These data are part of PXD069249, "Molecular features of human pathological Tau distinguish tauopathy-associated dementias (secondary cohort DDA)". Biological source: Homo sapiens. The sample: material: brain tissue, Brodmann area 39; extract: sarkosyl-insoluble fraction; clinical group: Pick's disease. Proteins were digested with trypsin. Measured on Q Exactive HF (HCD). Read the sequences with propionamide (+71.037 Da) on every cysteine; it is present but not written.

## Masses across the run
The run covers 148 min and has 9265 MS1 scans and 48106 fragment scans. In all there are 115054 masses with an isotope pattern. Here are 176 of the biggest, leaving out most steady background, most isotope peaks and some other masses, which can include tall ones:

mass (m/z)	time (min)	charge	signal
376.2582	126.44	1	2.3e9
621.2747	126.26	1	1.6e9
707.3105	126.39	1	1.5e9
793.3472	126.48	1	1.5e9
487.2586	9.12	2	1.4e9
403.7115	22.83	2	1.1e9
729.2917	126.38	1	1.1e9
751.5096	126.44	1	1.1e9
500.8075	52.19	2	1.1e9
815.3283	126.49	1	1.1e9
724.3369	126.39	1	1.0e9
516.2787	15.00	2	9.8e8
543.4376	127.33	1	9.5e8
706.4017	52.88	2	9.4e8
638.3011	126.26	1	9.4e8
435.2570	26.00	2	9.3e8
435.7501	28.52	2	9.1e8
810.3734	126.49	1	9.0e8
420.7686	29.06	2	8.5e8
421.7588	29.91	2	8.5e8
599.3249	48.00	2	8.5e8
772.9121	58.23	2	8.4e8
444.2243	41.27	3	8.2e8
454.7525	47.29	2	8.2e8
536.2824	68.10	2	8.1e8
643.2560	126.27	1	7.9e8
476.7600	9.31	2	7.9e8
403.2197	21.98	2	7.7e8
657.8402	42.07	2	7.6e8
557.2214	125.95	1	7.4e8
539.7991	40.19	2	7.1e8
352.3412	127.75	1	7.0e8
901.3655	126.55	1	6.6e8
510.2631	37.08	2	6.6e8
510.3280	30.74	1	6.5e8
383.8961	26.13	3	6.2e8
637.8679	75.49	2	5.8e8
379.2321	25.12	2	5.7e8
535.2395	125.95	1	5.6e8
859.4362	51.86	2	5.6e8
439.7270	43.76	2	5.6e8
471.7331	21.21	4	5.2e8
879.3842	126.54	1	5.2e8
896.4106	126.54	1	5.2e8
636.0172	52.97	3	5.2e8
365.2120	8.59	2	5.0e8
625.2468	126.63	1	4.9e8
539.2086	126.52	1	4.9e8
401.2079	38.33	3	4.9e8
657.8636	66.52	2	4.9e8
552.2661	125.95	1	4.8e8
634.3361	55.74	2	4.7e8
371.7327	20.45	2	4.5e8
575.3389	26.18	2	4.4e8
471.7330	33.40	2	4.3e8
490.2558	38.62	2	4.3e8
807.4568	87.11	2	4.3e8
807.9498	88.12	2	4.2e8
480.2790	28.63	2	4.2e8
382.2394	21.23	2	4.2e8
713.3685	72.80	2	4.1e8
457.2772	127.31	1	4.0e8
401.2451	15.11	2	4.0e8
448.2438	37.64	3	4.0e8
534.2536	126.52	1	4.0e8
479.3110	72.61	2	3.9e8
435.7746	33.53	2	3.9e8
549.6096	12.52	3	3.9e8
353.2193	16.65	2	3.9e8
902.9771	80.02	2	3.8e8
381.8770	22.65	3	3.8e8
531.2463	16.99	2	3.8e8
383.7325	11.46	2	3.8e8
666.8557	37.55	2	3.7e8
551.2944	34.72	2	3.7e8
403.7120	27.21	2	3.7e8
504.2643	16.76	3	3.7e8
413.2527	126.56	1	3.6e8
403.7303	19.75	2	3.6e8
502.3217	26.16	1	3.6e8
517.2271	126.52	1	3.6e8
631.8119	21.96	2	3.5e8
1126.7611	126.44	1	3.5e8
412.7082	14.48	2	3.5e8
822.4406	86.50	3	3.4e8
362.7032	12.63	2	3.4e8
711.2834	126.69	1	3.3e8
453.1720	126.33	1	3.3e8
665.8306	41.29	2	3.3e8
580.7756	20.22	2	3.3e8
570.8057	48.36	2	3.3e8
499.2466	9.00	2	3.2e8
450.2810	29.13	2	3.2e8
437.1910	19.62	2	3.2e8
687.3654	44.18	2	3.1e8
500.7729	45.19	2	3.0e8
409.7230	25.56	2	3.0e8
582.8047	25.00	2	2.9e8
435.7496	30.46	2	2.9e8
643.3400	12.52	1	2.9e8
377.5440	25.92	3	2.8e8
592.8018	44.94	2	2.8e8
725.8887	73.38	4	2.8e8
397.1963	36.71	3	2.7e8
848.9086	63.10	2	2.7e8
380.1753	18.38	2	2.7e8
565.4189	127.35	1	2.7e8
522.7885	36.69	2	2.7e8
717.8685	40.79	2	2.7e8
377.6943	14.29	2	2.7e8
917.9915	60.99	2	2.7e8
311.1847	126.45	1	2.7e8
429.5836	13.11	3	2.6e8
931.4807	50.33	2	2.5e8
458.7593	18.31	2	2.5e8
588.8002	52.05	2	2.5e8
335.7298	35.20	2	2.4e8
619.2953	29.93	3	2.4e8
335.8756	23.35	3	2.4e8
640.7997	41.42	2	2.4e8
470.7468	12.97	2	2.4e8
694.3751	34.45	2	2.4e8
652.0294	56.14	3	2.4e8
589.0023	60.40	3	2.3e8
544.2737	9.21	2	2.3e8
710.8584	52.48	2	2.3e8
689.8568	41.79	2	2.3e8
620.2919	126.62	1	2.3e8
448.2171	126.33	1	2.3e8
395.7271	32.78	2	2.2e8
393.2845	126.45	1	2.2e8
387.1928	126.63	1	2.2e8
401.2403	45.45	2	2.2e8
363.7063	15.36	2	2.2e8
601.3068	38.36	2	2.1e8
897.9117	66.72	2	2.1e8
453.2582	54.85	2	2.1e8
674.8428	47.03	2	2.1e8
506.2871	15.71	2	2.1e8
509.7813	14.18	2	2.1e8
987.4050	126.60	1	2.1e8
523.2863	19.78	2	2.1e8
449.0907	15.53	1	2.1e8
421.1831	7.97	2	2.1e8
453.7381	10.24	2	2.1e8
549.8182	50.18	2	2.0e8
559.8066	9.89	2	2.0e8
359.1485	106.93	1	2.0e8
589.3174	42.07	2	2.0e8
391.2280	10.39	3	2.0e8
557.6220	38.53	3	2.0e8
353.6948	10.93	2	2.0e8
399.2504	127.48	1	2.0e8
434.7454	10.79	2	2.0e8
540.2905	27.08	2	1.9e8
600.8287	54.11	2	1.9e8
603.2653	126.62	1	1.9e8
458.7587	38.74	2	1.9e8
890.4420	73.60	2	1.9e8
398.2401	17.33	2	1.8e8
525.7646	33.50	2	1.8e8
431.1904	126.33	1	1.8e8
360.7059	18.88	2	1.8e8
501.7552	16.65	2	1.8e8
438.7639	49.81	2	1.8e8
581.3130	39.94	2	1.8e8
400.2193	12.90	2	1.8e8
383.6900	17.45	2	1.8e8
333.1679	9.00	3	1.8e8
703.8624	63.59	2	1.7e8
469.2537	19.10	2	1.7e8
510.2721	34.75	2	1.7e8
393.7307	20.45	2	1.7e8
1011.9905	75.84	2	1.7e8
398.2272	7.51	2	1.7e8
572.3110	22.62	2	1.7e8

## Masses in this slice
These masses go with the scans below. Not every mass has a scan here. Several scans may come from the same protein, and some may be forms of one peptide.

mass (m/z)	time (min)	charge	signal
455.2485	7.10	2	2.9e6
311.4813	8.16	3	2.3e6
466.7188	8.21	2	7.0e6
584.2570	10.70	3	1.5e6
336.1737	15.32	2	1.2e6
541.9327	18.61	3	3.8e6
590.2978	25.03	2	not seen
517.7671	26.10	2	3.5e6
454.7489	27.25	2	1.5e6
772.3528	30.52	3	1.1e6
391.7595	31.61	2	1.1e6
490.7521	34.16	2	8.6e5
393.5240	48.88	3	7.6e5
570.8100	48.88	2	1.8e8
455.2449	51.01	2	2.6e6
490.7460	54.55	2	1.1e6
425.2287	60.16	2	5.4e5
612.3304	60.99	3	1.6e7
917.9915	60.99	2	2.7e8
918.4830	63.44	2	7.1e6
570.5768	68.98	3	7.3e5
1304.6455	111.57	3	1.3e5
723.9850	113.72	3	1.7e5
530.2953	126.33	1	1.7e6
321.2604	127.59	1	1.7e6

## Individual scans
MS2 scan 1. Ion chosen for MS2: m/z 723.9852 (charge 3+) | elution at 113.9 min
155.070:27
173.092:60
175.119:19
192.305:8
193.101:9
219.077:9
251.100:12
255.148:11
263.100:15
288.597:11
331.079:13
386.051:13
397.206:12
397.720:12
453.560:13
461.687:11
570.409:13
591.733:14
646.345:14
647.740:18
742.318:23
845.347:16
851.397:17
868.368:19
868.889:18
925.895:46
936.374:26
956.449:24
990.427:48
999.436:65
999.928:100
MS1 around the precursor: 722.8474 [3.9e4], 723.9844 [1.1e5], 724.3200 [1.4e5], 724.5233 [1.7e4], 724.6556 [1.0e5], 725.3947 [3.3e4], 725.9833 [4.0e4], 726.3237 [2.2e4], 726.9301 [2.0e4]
Annotated peaks: {"397.206": "y3 +SYK", "742.318": "y6 +SEE", "956.449": "y8 +TL", "868.368": "y15²⁺", "925.895": "y16²⁺ +D", "999.436": "y17²⁺ +F", "173.092": "b2 +TA", "990.427": "y17-H2O²⁺", "251.100": "SY internal", "263.100": "FD internal"}
Best candidate: TAFDEAIAELDTLSEESYK with a calcium ion in place of two protons (+37.947 Da); the site is not settled
Chance of being right: 40%
Alternative assignments: another sequence or form, probability 60%
Protein: 14-3-3 protein zeta/delta (YWHAZ, P63104), if the peptide is right

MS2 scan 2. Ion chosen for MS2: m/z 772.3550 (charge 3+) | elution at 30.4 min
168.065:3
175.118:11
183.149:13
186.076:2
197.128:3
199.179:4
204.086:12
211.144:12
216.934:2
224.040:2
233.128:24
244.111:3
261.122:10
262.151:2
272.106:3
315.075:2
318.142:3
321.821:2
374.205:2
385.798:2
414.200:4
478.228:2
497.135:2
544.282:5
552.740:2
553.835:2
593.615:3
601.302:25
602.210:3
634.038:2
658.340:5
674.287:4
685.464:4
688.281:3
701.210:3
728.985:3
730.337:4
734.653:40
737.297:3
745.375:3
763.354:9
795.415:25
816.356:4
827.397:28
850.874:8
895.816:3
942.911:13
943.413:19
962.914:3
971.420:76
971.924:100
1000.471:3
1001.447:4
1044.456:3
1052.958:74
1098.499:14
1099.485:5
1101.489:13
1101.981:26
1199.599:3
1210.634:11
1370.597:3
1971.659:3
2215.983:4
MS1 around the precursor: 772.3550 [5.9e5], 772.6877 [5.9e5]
Annotated peaks: {"175.118": "y1 +R", "544.282": "y5", "601.302": "y6 +G", "730.337": "y7 +E", "827.397": "y8 +P", "414.200": "y8²⁺", "1001.447": "y9 +C", "1098.499": "y10 +P", "763.354": "y13²⁺ +RPC", "942.911": "y16²⁺ +GQC", "971.420": "y17²⁺ +G", "1052.958": "y18²⁺ +Y", "1101.489": "y19²⁺ +P", "734.653": "y19³⁺", "211.144": "b2 +LP", "374.205": "b3 +Y", "962.914": "y17-NH3²⁺", "1044.456": "y18-NH3²⁺", "183.149": "a2", "233.128": "PY-CO internal", "244.111": "PC-CO internal", "261.122": "PY internal", "272.106": "PC internal", "318.142": "PYG internal", "943.413": "y16²⁺ iso1", "971.924": "y17²⁺ iso1", "1101.981": "y19²⁺ iso1"}
Best candidate: LPYGGQCRPCPCPEGPGSQR
Chance of being right: 99%
Alternative assignments: none close
Protein: Laminin subunit beta-2 (LAMB2, P55268)

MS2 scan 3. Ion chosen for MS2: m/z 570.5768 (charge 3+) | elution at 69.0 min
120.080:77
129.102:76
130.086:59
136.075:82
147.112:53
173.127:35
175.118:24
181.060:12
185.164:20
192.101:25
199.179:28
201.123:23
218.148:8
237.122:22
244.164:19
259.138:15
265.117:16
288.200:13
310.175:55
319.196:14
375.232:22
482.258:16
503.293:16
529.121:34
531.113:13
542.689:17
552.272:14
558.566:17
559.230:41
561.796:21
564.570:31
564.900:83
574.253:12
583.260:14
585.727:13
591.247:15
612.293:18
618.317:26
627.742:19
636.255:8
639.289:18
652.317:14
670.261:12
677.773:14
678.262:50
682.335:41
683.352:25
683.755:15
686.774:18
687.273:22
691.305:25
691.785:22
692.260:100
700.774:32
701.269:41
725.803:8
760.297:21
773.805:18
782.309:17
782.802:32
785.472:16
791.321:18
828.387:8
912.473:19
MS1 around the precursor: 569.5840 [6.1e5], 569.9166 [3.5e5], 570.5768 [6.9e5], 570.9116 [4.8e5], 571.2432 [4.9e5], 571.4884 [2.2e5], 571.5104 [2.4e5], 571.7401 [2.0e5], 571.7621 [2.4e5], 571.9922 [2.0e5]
Annotated peaks: none made
Best candidate: unknown

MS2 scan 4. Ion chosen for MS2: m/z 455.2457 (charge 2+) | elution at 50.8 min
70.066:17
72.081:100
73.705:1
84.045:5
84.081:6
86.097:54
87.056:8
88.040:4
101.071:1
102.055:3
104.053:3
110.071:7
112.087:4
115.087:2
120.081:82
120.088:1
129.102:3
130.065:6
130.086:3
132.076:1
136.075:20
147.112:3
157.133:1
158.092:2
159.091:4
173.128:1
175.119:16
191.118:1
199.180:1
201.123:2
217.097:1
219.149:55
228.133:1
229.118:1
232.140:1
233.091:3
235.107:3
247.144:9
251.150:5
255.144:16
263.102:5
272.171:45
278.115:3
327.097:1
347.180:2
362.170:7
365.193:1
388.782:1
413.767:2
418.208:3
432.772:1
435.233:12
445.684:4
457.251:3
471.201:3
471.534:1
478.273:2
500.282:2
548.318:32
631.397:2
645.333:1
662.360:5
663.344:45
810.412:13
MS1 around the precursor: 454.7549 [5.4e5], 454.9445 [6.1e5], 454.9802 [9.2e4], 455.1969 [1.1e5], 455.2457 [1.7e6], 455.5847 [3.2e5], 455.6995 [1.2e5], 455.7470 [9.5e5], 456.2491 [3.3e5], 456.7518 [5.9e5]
Annotated peaks: {"175.119": "y1 +R", "272.171": "y2 +P", "435.233": "y3 +Y", "548.318": "y4 +L", "663.344": "y5 +N(+0.98)", "810.412": "y6 +F", "247.144": "b2 +VF", "362.170": "b3 +N(+0.98)", "158.092": "y1-NH3", "255.144": "y2-NH3", "418.208": "y3-NH3", "219.149": "a2", "201.123": "N(+0.98)L-CO internal", "229.118": "N(+0.98)L internal", "235.107": "FN(+0.98)-CO internal", "263.102": "FN(+0.98) internal", "70.066": "imm(P)", "72.081": "imm(V)", "86.097": "imm(L/I)", "112.087": "imm(R-NH3)", "120.081": "imm(F)", "136.075": "imm(Y)"}
Best candidate: VFN(+0.98)LYPR
Chance of being right: 99%
Alternative assignments: none close
Protein: Dihydropyrimidinase-related protein 2 (DPYSL2, Q16555)

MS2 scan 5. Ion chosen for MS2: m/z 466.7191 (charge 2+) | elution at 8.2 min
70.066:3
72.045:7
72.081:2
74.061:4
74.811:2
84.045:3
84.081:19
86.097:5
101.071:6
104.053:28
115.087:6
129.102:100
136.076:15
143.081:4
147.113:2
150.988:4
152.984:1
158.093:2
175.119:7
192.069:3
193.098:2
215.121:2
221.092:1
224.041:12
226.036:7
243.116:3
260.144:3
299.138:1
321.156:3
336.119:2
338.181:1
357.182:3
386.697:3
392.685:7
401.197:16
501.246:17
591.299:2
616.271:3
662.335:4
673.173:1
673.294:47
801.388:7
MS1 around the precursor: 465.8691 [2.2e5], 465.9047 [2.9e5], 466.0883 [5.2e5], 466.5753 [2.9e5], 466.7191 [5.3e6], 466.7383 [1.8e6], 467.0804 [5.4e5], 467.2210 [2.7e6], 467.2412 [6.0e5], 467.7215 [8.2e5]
Annotated peaks: {"175.119": "y1 +R", "338.181": "y2 +Y", "501.246": "y3 +Y", "616.271": "y4 +D", "673.294": "y5 +G", "801.388": "y6 +K", "401.197": "y6²⁺", "260.144": "b2 +MK", "158.093": "y1-NH3", "321.156": "y2-NH3", "392.685": "y6-NH3²⁺", "243.116": "b2-NH3", "336.119": "GDY internal", "84.081": "imm(K-NH3)", "104.053": "imm(M)", "136.076": "imm(Y)"}
Best candidate: MKGDYYR
Chance of being right: 99%
Alternative assignments: none close
Protein: 14-3-3 protein zeta/delta (YWHAZ, P63104) (or a close relative)

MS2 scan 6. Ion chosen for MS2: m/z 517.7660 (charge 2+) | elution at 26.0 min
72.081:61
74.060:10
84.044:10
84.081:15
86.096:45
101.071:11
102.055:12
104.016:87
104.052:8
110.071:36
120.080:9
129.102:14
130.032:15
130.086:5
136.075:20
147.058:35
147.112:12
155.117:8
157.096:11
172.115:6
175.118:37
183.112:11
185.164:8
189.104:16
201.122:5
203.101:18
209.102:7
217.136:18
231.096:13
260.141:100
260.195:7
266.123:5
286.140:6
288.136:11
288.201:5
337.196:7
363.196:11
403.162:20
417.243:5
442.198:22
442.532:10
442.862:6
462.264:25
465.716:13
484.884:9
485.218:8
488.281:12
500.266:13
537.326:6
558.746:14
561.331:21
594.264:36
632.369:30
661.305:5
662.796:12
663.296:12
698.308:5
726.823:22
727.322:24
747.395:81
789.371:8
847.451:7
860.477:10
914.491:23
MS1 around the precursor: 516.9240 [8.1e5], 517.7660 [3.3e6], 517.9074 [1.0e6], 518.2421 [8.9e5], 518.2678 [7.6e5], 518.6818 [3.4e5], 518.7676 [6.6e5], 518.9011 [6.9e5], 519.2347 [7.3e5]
Annotated peaks: {"175.118": "y1 +R", "363.196": "y3 +ST", "462.264": "y4 +V", "561.331": "y5 +V", "632.369": "y6 +A", "747.395": "y7 +D", "860.477": "y8 +L", "288.136": "b2 +CL", "403.162": "b3 +D", "147.058": "a1", "260.141": "a2", "286.140": "DAV internal", "72.081": "imm(V)", "74.060": "imm(T)", "86.096": "imm(L/I)"}
Best candidate: CLDAVVSTR
Chance of being right: 90%
Alternative assignments: none close
Protein: Cullin-associated NEDD8-dissociated protein 1 (CAND1, Q86VP6)

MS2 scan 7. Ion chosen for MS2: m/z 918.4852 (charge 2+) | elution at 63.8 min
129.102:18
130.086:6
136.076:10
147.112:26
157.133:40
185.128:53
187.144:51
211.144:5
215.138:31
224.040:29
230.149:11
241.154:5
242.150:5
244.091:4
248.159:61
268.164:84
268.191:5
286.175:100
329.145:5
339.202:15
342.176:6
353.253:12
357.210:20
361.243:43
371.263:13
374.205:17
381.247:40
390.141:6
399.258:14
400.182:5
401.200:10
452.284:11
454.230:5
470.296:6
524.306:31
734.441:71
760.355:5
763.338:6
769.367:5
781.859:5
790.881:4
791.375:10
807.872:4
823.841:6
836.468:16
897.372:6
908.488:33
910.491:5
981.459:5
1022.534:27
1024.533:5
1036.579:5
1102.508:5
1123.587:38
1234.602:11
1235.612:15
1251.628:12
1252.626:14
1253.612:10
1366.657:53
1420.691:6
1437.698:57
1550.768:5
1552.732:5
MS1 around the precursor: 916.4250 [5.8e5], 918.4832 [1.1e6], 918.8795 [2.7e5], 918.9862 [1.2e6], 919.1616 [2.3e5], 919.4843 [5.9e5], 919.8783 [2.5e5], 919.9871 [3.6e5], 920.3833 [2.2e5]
Annotated peaks: {"147.112": "y1 +K", "248.159": "y2 +T", "361.243": "y3 +I", "524.306": "y4 +Y", "734.441": "y6 +PL", "908.488": "y7 +C", "1022.534": "y8 +N", "1123.587": "y9 +T", "1252.626": "y10 +Q(+0.98)", "1366.657": "y11 +N", "1437.698": "y12 +A", "1550.768": "y13 +I", "185.128": "b2 +AI", "286.175": "b3 +T", "399.258": "b4 +I", "470.296": "b5 +A", "1102.508": "b10", "129.102": "y1-H2O", "130.086": "y1-NH3", "230.149": "y2-H2O", "1234.602": "y10-H2O", "268.164": "b3-H2O", "381.247": "b4-H2O", "452.284": "b5-H2O", "157.133": "a2", "371.263": "a4", "187.144": "IT-CO internal", "211.144": "PL internal", "215.138": "IT internal", "244.091": "NQ(+0.98) internal", "374.205": "PLY internal", "390.141": "TNC internal", "136.076": "imm(Y)", "1235.612": "y10-H2O iso1"}
Best candidate: AITIANQ(+0.98)TNCPLYITK
Chance of being right: 60%
Alternative assignments: AITIAN(+0.98)QTNCPLYITK, probability 40%
Localization is not certain.
Protein: Dihydropyrimidinase-related protein 2 (DPYSL2, Q16555)

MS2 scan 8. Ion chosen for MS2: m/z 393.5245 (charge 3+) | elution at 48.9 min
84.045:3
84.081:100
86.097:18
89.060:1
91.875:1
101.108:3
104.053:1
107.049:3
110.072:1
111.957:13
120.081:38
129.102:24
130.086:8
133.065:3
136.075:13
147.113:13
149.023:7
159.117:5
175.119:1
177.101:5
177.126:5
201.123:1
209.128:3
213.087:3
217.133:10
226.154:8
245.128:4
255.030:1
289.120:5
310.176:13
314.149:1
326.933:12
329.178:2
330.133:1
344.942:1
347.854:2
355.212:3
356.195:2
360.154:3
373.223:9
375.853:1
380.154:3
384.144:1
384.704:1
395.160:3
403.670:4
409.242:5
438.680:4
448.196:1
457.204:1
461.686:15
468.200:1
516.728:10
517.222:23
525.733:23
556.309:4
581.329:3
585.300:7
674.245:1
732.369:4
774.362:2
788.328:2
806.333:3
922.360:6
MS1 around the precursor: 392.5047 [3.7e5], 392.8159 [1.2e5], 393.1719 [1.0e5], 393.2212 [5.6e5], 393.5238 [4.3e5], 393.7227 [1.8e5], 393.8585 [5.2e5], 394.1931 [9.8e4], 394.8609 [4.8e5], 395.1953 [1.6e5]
Annotated peaks: {"147.113": "y1 +K", "310.176": "y2 +Y", "409.242": "y3 +V", "556.309": "y4 +F", "806.333": "y6 +PD(+37.95)", "403.670": "y6²⁺", "525.733": "y8²⁺ +PF", "226.154": "b2 +KP", "373.223": "b3 +F", "516.728": "b8²⁺", "129.102": "y1-H2O", "130.086": "y1-NH3", "788.328": "y6-H2O", "395.160": "y6-NH3²⁺", "468.200": "y7-H2O²⁺", "517.222": "y8-NH3²⁺", "209.128": "b2-NH3", "355.212": "b3-H2O", "356.195": "b3-NH3", "101.108": "a1", "84.081": "imm(K-NH3)", "120.081": "imm(F)", "136.075": "imm(Y)"}
Best candidate: KPFPDFVYK plus a calcium ion in place of two protons (+37.947 Da), site not determined
Chance of being right: 90%
Alternative assignments: none close
Protein: Dihydropyrimidinase-related protein 2 (DPYSL2, Q16555)

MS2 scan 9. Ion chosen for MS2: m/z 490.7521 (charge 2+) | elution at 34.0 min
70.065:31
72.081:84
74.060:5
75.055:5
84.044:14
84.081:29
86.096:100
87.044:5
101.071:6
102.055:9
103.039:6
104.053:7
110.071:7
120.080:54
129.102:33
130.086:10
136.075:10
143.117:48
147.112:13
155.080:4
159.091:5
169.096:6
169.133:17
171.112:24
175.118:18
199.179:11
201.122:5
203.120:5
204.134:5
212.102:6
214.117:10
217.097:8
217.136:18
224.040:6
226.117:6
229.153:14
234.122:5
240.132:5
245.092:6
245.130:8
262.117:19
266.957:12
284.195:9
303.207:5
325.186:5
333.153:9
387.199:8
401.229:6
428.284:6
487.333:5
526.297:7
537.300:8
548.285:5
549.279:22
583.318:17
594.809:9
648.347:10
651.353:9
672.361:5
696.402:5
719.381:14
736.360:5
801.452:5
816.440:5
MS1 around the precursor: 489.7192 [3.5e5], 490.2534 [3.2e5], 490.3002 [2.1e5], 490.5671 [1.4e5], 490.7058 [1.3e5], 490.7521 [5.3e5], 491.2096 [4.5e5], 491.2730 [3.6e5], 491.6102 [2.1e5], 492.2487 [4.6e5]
Annotated peaks: {"175.118": "y1 +R", "549.279": "y4 +CLS", "648.347": "y5 +V", "719.381": "y6 +A", "262.117": "b2 +FN", "333.153": "b3 +A", "245.092": "b2-NH3", "234.122": "a2", "72.081": "imm(V)", "86.096": "imm(L/I)", "120.080": "imm(F)"}
Best candidate: FNAVCLSR
Chance of being right: 50%
Alternative assignments: FNAVLCSR, probability 45%
Different peptides fit this precursor.
Protein: Agrin (AGRN, O00468), if the peptide is right
Further peaks fit a co-eluting peptide: AVLLGPPGAGK [z=2] - y1 147.112, b2 171.112, y2 204.134, b3 284.195, y6 526.297, y7 583.318, y8 696.402

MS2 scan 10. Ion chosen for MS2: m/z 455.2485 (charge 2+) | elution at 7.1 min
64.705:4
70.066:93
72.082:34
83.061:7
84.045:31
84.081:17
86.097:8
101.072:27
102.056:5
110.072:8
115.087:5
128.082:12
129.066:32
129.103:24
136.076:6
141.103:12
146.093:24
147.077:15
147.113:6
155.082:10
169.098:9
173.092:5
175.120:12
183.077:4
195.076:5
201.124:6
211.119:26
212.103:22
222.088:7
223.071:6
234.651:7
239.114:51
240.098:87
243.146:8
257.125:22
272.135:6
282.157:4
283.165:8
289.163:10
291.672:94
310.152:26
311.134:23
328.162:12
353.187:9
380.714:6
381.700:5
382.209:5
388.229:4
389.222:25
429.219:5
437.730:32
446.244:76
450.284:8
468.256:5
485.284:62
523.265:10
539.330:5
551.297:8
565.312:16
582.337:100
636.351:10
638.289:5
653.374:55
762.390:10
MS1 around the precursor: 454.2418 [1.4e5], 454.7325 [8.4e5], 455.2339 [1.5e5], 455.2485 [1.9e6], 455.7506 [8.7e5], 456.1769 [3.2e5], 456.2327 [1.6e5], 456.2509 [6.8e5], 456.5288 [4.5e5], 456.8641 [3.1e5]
Annotated peaks: {"289.163": "y2 +RN", "388.229": "y3 +V", "485.284": "y4 +P", "243.146": "y4²⁺", "582.337": "y5 +P", "291.672": "y5²⁺", "653.374": "y6 +A", "257.125": "b2 +QQ", "328.162": "b3 +A", "389.222": "b7²⁺", "272.135": "y2-NH3", "468.256": "y4-NH3", "565.312": "y5-NH3", "636.351": "y6-NH3", "239.114": "b2-H2O", "240.098": "b2-NH3", "310.152": "b3-H2O", "311.134": "b3-NH3", "101.072": "a1", "446.244": "precursor-H2O²⁺", "141.103": "AP-CO internal", "169.098": "AP internal", "450.284": "PPVR internal", "70.066": "imm(P)", "72.082": "imm(V)", "84.045": "imm(Q-NH3)"}
Best candidate: QQAPPVRN
Chance of being right: 99%
Alternative assignments: none close
Protein: Dihydropyrimidinase-related protein 2 (DPYSL2, Q16555)

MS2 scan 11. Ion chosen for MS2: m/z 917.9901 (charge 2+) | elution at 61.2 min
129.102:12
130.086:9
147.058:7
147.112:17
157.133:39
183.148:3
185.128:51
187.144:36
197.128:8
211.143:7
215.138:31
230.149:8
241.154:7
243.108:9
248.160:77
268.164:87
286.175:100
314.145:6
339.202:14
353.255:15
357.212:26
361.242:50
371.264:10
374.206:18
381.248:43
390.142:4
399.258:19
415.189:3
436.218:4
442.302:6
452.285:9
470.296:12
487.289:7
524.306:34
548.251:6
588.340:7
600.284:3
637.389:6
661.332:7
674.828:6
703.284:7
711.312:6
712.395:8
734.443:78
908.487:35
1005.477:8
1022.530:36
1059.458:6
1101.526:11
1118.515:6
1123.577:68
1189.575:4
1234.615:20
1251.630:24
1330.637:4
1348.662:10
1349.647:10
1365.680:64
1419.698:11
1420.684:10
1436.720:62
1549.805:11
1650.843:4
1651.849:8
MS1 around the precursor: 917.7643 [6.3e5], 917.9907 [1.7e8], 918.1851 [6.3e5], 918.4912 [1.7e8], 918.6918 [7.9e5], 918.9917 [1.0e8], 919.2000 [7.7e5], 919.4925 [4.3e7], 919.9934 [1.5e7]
Annotated peaks: {"147.112": "y1 +K", "248.160": "y2 +T", "361.242": "y3 +I", "524.306": "y4 +Y", "637.389": "y5 +L", "734.443": "y6 +P", "908.487": "y7 +C", "1022.530": "y8 +N", "1123.577": "y9 +T", "1251.630": "y10 +Q", "1365.680": "y11 +N", "1436.720": "y12 +A", "1549.805": "y13 +I", "1650.843": "y14 +T", "185.128": "b2 +AI", "286.175": "b3 +T", "399.258": "b4 +I", "470.296": "b5 +A", "712.395": "b7 +NQ", "1101.526": "b10 +TNC", "129.102": "y1-H2O", "130.086": "y1-NH3", "230.149": "y2-H2O", "1234.615": "y10-NH3", "1348.662": "y11-NH3", "674.828": "y11-NH3²⁺", "1419.698": "y12-NH3", "268.164": "b3-H2O", "381.248": "b4-H2O", "452.285": "b5-H2O", "157.133": "a2", "371.264": "a4", "442.302": "a5", "183.148": "PL-CO internal", "187.144": "IT-CO internal", "197.128": "IT-H2O internal", "211.143": "PL internal", "215.138": "IT internal", "243.108": "NQ internal", "314.145": "ANQ internal", "374.206": "PLY internal", "390.142": "TNC internal", "415.189": "ANQT internal", "487.289": "PLYI internal", "548.251": "CPLY internal", "588.340": "PLYIT internal"}
Best candidate: AITIANQTNCPLYITK
Chance of being right: 99%
Alternative assignments: none close
Protein: Dihydropyrimidinase-related protein 2 (DPYSL2, Q16555)

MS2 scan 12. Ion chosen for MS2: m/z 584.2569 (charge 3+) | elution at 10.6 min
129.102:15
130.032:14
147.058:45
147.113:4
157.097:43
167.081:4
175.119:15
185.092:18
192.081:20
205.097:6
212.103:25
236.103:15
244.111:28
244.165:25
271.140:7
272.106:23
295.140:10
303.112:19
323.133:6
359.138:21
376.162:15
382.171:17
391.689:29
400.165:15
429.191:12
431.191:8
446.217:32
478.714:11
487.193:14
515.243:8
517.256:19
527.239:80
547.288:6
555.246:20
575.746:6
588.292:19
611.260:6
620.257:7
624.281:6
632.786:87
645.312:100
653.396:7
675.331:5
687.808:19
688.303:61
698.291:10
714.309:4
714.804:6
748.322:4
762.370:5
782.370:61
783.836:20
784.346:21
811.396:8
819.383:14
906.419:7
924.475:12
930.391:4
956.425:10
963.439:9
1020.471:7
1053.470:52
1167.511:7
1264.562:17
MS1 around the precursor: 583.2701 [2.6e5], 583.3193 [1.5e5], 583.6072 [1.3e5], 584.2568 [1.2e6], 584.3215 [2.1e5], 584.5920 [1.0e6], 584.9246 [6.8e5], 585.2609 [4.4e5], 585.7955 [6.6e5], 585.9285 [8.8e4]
Annotated peaks: {"175.119": "y1 +R", "446.217": "y3 +PC", "517.256": "y4 +A", "588.292": "y5 +A", "645.312": "y6 +G", "782.370": "y7 +H", "391.689": "y7²⁺", "956.425": "y8 +C", "478.714": "y8²⁺", "1053.470": "y9 +P", "527.239": "y9²⁺", "1167.511": "y10 +N", "1264.562": "y11 +P", "632.786": "y11²⁺", "783.836": "y13²⁺ +CQ", "555.246": "y14³⁺ +P", "185.092": "b2 +SP", "359.138": "b3 +C", "487.193": "b4 +Q", "698.291": "b6 +PN", "429.191": "y3-NH3", "575.746": "y10-NH3²⁺", "688.303": "y12-NH3²⁺", "167.081": "b2-H2O", "157.097": "a2", "212.103": "PN internal", "244.111": "PC-CO internal", "272.106": "PC internal", "303.112": "CQ internal", "400.165": "PCQ internal", "611.260": "PCQPN internal", "620.257": "PNPCH internal"}
Best candidate: SPCQPNPCHGAAPCR
Chance of being right: 99%
Alternative assignments: none close
Protein: Agrin (AGRN, O00468)

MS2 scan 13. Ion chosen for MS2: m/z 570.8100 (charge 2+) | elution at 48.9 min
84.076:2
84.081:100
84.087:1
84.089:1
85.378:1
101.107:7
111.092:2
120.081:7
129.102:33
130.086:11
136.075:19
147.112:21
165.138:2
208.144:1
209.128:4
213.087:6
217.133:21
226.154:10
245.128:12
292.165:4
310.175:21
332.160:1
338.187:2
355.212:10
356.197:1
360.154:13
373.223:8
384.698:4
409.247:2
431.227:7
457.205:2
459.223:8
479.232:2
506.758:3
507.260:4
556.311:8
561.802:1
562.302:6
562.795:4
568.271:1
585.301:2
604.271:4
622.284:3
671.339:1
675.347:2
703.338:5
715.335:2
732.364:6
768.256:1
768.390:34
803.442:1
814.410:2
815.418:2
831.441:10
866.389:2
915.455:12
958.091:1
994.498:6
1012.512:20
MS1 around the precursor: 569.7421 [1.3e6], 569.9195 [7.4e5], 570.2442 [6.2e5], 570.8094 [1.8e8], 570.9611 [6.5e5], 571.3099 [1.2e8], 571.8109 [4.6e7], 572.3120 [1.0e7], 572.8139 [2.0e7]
Against scan 8, the neutral mass is about 37.95 Da lighter. The peaks in common include scan 8's b2, b3, y1, y2, y3 and y4. Moved by the same mass, divided by the ion's charge: scan 8's y6 to 768.390, y6²⁺ to 384.698, y8²⁺ to 506.758.
Annotated peaks: {"147.112": "y1 +K", "310.175": "y2 +Y", "409.247": "y3 +V", "556.311": "y4 +F", "671.339": "y5 +D", "768.390": "y6 +P", "384.698": "y6²⁺", "915.455": "y7 +F", "1012.512": "y8 +P", "506.758": "y8²⁺", "226.154": "b2 +KP", "373.223": "b3 +F", "585.301": "b5 +PD", "732.364": "b6 +F", "831.441": "b7 +V", "994.498": "b8 +Y", "129.102": "y1-H2O", "130.086": "y1-NH3", "292.165": "y2-H2O", "208.144": "b2-H2O", "209.128": "b2-NH3", "355.212": "b3-H2O", "356.197": "b3-NH3", "568.271": "b5-NH3", "814.410": "b7-NH3", "101.107": "a1", "803.442": "a7", "561.802": "precursor-H2O²⁺", "213.087": "PD internal", "217.133": "PF-CO internal", "245.128": "PF internal", "360.154": "FPD internal", "457.205": "PFPD internal", "459.223": "PDFV internal", "604.271": "PFPDF internal", "622.284": "PDFVY internal", "703.338": "PFPDFV internal", "84.081": "imm(K-NH3)", "120.081": "imm(F)", "136.075": "imm(Y)", "507.260": "y8²⁺ iso1", "815.418": "b7-NH3 iso1"}
Best candidate: KPFPDFVYK
Chance of being right: 99%
Alternative assignments: none close
Protein: Dihydropyrimidinase-related protein 2 (DPYSL2, Q16555)

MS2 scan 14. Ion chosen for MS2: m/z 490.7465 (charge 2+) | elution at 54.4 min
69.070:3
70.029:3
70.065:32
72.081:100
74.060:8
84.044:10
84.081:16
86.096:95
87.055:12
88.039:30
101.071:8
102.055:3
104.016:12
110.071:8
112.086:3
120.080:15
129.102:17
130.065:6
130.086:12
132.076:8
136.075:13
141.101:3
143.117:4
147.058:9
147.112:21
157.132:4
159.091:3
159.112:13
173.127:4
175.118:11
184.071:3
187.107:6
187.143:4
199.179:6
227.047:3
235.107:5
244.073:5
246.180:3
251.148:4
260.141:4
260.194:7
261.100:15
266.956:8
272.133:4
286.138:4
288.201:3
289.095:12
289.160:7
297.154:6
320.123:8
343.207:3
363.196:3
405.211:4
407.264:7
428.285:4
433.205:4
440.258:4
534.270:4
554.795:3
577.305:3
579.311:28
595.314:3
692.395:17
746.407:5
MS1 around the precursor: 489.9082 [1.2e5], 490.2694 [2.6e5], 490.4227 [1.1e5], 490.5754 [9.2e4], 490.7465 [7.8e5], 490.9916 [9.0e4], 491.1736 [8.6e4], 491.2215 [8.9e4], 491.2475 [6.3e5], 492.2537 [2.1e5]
Annotated peaks: {"147.112": "y1 +K", "260.194": "y2 +L", "407.264": "y3 +F", "579.311": "y5 +GD", "692.395": "y6 +I", "289.095": "b2 +NC", "129.102": "y1-H2O", "130.086": "y1-NH3", "87.055": "a1", "261.100": "a2", "286.138": "IGD internal", "320.123": "GDF internal", "433.205": "IGDF internal", "84.081": "imm(K-NH3)", "86.096": "imm(L/I)", "88.039": "imm(D)", "120.080": "imm(F)"}
Best candidate: NCIGDFLK
Chance of being right: 99%
Alternative assignments: none close
Protein: Cullin-associated NEDD8-dissociated protein 1 (CAND1, Q86VP6)

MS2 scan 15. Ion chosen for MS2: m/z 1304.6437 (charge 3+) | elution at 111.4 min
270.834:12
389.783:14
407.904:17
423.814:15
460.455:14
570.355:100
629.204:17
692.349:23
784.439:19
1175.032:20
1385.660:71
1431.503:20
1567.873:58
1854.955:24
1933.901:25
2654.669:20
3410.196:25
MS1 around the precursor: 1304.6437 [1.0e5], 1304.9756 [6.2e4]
Annotated peaks: {"570.355": "y5", "1567.873": "y14", "784.439": "y14²⁺", "1385.660": "b11"}
Best candidate: QTRPVQSWLCDPDAMEQGETPLTMLQSQVPNIVK as its M+1 isotope
Chance of being right: 60%
Alternative assignments: another sequence or form, probability 40%
Protein: Cullin-associated NEDD8-dissociated protein 1 (CAND1, Q86VP6), if the peptide is right

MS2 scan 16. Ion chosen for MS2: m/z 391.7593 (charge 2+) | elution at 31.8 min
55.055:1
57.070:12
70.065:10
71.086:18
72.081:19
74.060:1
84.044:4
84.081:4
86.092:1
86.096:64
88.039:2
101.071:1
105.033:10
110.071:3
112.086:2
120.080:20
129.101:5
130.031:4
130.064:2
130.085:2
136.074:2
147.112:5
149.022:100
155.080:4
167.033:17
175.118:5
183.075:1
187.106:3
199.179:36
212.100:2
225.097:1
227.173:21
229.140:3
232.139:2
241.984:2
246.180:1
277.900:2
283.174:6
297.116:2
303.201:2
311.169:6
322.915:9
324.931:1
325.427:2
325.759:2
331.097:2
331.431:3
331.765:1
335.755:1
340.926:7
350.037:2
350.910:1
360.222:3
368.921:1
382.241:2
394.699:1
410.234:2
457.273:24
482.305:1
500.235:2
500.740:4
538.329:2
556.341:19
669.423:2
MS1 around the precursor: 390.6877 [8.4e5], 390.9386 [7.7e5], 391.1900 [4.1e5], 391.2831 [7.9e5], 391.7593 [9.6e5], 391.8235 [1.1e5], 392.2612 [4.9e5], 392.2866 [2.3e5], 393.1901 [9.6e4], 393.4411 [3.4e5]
Annotated peaks: {"147.112": "y1 +K", "246.180": "y2 +V", "303.201": "y3 +G", "360.222": "y4 +G", "457.273": "y5 +P", "229.140": "y5²⁺", "556.341": "y6 +V", "669.423": "y7 +I", "227.173": "b2 +LI", "129.101": "y1-H2O", "130.085": "y1-NH3", "199.179": "a2", "155.080": "PG internal", "212.100": "PGG internal", "311.169": "VPGG internal", "70.065": "imm(P)", "72.081": "imm(V)", "84.081": "imm(K-NH3)", "86.096": "imm(L/I)"}
Best candidate: LIVPGGVK
Chance of being right: 99%
Alternative assignments: none close
Protein: Dihydropyrimidinase-related protein 2 (DPYSL2, Q16555) (or a close relative)

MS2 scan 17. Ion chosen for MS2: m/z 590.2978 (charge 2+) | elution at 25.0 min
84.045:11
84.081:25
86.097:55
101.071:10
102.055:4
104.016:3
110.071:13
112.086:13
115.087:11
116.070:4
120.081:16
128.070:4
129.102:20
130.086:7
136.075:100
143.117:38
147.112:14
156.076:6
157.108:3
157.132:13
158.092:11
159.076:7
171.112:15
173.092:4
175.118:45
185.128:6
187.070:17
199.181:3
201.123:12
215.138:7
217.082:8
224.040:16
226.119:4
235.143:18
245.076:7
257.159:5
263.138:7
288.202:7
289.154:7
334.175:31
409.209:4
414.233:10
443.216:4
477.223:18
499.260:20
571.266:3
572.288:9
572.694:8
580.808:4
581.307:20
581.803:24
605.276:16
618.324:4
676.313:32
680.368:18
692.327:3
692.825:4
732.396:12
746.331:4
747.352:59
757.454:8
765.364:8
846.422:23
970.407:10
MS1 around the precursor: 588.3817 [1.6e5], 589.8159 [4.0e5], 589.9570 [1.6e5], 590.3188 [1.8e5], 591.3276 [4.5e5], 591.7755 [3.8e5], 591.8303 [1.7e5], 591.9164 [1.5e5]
Annotated peaks: {"175.118": "y1 +R", "477.223": "y4 +GAC", "605.276": "y5 +Q", "676.313": "y6 +A", "747.352": "y7 +A", "846.422": "y8 +V", "171.112": "b2 +GL", "334.175": "b3 +Y", "157.108": "y1-H2O", "158.092": "y1-NH3", "143.117": "a2", "235.143": "YV-CO internal", "263.138": "YV internal", "84.045": "imm(Q-NH3)", "86.097": "imm(L/I)", "101.071": "imm(Q)", "112.086": "imm(R-NH3)", "136.075": "imm(Y)"}
Best candidate: GLYVAAQGACR
Chance of being right: 90%
Alternative assignments: none close
Protein: Agrin (AGRN, O00468)

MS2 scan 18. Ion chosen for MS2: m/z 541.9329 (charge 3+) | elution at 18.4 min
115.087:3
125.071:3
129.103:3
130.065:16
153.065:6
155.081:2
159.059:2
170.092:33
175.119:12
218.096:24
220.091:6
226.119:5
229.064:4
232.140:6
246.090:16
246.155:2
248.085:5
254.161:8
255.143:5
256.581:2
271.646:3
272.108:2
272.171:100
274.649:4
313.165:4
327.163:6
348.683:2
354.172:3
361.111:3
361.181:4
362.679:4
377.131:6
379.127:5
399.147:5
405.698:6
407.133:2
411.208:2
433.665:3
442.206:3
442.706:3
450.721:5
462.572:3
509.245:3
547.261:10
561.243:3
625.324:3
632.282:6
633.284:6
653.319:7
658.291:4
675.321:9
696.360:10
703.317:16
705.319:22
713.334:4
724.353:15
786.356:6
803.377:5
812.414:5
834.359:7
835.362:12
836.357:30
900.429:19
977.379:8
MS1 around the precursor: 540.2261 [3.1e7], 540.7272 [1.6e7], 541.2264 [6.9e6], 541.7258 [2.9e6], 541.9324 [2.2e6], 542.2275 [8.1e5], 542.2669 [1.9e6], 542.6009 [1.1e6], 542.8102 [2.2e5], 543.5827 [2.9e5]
Annotated peaks: none made
Best candidate: none found

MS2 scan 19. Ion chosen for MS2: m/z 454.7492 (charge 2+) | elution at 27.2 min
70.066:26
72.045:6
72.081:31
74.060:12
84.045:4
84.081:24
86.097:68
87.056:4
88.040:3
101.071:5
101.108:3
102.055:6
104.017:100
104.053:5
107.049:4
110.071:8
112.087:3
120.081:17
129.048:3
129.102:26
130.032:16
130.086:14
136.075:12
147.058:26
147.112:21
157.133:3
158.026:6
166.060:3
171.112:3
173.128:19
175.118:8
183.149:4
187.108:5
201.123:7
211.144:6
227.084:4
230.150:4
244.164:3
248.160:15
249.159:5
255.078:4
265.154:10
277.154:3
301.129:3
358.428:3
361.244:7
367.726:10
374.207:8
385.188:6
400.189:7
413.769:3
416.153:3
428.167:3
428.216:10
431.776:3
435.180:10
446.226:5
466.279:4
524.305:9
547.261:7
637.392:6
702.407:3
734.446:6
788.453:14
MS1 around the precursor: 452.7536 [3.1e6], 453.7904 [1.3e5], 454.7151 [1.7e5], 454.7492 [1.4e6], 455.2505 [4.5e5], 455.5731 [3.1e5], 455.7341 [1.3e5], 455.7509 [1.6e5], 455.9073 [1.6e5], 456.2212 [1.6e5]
Against scan 11, the neutral mass is about 926.48 Da lighter. Recurring here: scan 11's y1, y2, y3, y4, y5 and y6.
Annotated peaks: {"147.112": "y1 +K", "248.160": "y2 +T", "361.244": "y3 +I", "524.305": "y4 +Y", "637.392": "y5 +L", "734.446": "y6 +P", "367.726": "y6²⁺", "385.188": "b3 +CPL", "129.102": "y1-H2O", "130.086": "y1-NH3", "230.150": "y2-H2O", "147.058": "a1", "374.207": "PLY internal", "70.066": "imm(P)", "74.060": "imm(T)", "84.081": "imm(K-NH3)", "86.097": "imm(L/I)", "101.108": "imm(K)", "136.075": "imm(Y)"}
Best candidate: CPLYITK
Chance of being right: 99%
Alternative assignments: none close
Protein: Dihydropyrimidinase-related protein 2 (DPYSL2, Q16555)

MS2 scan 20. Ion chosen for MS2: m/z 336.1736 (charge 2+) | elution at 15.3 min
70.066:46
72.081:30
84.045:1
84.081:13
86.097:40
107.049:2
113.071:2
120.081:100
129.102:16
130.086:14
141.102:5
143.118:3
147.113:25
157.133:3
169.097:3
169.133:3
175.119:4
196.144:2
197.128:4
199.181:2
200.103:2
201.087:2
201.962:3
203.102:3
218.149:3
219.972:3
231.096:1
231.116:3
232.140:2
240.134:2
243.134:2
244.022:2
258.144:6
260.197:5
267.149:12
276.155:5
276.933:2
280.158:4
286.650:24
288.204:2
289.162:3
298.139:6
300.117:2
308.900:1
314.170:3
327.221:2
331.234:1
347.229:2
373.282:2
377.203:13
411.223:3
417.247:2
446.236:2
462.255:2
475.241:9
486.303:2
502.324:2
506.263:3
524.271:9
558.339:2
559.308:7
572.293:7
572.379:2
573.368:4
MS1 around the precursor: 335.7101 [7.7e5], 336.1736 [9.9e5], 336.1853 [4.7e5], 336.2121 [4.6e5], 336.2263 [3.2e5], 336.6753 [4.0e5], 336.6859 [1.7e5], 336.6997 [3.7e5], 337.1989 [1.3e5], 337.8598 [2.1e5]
Annotated peaks: none made
Best candidate: unassigned

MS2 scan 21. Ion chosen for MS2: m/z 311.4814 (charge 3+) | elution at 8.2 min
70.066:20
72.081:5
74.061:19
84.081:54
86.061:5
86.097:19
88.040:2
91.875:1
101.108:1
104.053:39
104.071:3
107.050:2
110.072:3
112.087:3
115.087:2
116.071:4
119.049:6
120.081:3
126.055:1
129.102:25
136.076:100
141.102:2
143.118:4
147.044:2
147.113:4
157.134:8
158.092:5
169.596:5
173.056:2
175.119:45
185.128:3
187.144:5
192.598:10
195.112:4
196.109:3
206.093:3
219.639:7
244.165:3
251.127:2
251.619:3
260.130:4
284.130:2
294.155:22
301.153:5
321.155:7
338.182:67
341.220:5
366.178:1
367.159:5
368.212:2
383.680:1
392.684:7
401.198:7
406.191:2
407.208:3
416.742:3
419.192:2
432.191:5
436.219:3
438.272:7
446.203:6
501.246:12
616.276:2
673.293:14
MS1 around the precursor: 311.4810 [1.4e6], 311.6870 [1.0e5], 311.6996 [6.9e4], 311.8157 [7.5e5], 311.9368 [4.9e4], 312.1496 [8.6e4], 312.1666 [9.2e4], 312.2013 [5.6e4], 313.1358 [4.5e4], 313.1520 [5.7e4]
The same neutral mass as scan 5, at another charge and at about the same time. Recurring here: scan 5's y1, y2, y3, y4, y5 and y6²⁺.
Annotated peaks: {"175.119": "y1 +R", "338.182": "y2 +Y", "169.596": "y2²⁺", "501.246": "y3 +Y", "251.127": "y3²⁺", "616.276": "y4 +D", "673.293": "y5 +G", "401.198": "y6²⁺ +K", "432.191": "b4", "158.092": "y1-NH3", "321.155": "y2-NH3", "392.684": "y6-NH3²⁺", "173.056": "GD internal", "301.153": "KGD internal", "84.081": "imm(K-NH3)", "88.040": "imm(D)", "101.108": "imm(K)", "104.053": "imm(M)", "112.087": "imm(R-NH3)", "136.076": "imm(Y)"}
Best candidate: MKGDYYR
Chance of being right: 99%
Alternative assignments: none close
Protein: 14-3-3 protein zeta/delta (YWHAZ, P63104) (or a close relative)

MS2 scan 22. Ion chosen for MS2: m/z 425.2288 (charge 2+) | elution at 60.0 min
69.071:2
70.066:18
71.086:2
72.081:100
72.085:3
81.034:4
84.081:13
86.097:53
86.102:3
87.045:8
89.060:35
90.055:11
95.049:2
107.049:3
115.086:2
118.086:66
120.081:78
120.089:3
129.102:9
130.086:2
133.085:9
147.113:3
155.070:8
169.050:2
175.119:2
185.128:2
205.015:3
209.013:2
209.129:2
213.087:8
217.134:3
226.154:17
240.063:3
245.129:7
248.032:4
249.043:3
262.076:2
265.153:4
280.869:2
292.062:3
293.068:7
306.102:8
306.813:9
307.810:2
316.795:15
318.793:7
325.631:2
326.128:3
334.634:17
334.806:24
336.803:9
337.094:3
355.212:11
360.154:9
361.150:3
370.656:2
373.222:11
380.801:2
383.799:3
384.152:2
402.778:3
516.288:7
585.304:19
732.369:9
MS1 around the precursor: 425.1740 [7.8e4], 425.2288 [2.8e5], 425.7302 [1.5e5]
Against scan 13, the neutral mass is about 291.16 Da lighter. Recurring here: scan 13's b2, b3, b5 and b6. Shifted by that mass: that scan's y3 to 118.086 (y1 here), y4 to 265.153 (y2 here).
Annotated peaks: {"118.086": "y1 +V", "265.153": "y2 +F", "226.154": "b2 +KP", "373.222": "b3 +F", "585.304": "b5 +PD", "732.369": "b6 +F", "209.129": "b2-NH3", "355.212": "b3-H2O", "213.087": "PD internal", "217.134": "PF-CO internal", "245.129": "PF internal", "360.154": "FPD internal", "70.066": "imm(P)", "72.081": "imm(V)", "84.081": "imm(K-NH3)", "120.081": "imm(F)"}
Best candidate: KPFPDFV
Chance of being right: 75%
Alternative assignments: another sequence or form, probability 25%
Protein: Dihydropyrimidinase-related protein 2 (DPYSL2, Q16555), if the peptide is right

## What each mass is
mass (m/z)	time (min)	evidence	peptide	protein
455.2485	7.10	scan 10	QQAPPVRN	DPYSL2
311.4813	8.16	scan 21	MKGDYYR	YWHAZ (or a close relative)
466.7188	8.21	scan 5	MKGDYYR	YWHAZ (or a close relative)
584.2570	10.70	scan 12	SPCQPNPCHGAAPCR	AGRN
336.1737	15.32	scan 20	unknown	-
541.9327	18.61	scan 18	unknown	-
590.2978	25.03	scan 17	GLYVAAQGACR	AGRN
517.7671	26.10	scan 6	CLDAVVSTR	CAND1
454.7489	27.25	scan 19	CPLYITK	DPYSL2
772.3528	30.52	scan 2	LPYGGQCRPCPCPEGPGSQR	LAMB2
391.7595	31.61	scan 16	LIVPGGVK	DPYSL2 (or a close relative)
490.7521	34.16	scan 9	FNAVCLSR (uncertain)	AGRN, if the peptide is right
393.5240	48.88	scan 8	KPFPDFVYK plus a calcium ion in place of two protons (+37.947 Da), site not determined	DPYSL2
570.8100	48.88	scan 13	KPFPDFVYK	DPYSL2
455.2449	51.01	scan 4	VFN(+0.98)LYPR	DPYSL2
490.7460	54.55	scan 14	NCIGDFLK	CAND1
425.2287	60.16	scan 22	KPFPDFV (uncertain)	DPYSL2, if the peptide is right
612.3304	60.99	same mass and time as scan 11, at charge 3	AITIANQTNCPLYITK	DPYSL2
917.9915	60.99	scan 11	AITIANQTNCPLYITK	DPYSL2
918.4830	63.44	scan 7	AITIANQ(+0.98)TNCPLYITK (site uncertain)	DPYSL2
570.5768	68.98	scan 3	unknown	-
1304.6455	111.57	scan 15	QTRPVQSWLCDPDAMEQGETPLTMLQSQVPNIVK as its M+1 isotope (uncertain)	CAND1, if the peptide is right
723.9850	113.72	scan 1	TAFDEAIAELDTLSEESYK and a calcium ion in place of two protons (+37.947 Da), position not fixed by the fragments (only a guess)	YWHAZ, if the peptide is right
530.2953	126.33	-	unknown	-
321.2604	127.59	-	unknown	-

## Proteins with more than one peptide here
- Scans 4, 7, 8, 10, 11, 13, 16 and 19: 6 peptides of Dihydropyrimidinase-related protein 2 (DPYSL2, Q16555). These scans cover residues 49-56, 239-254, 391-397, 472-480 and 526-533 of its 572 residues. 1 of the peptides could also come from a close relative. Scan 22 may belong here too.
- Scans 6 and 14: 2 peptides of Cullin-associated NEDD8-dissociated protein 1 (CAND1, Q86VP6). These scans cover residues 356-364 and 1006-1013 of its 1230 residues. Scan 15 may belong here too.
- Scans 12 and 17: 2 peptides of Agrin (AGRN, O00468). These scans cover residues 741-751 and 1590-1604 of its 2068 residues. Scan 9 may belong here too.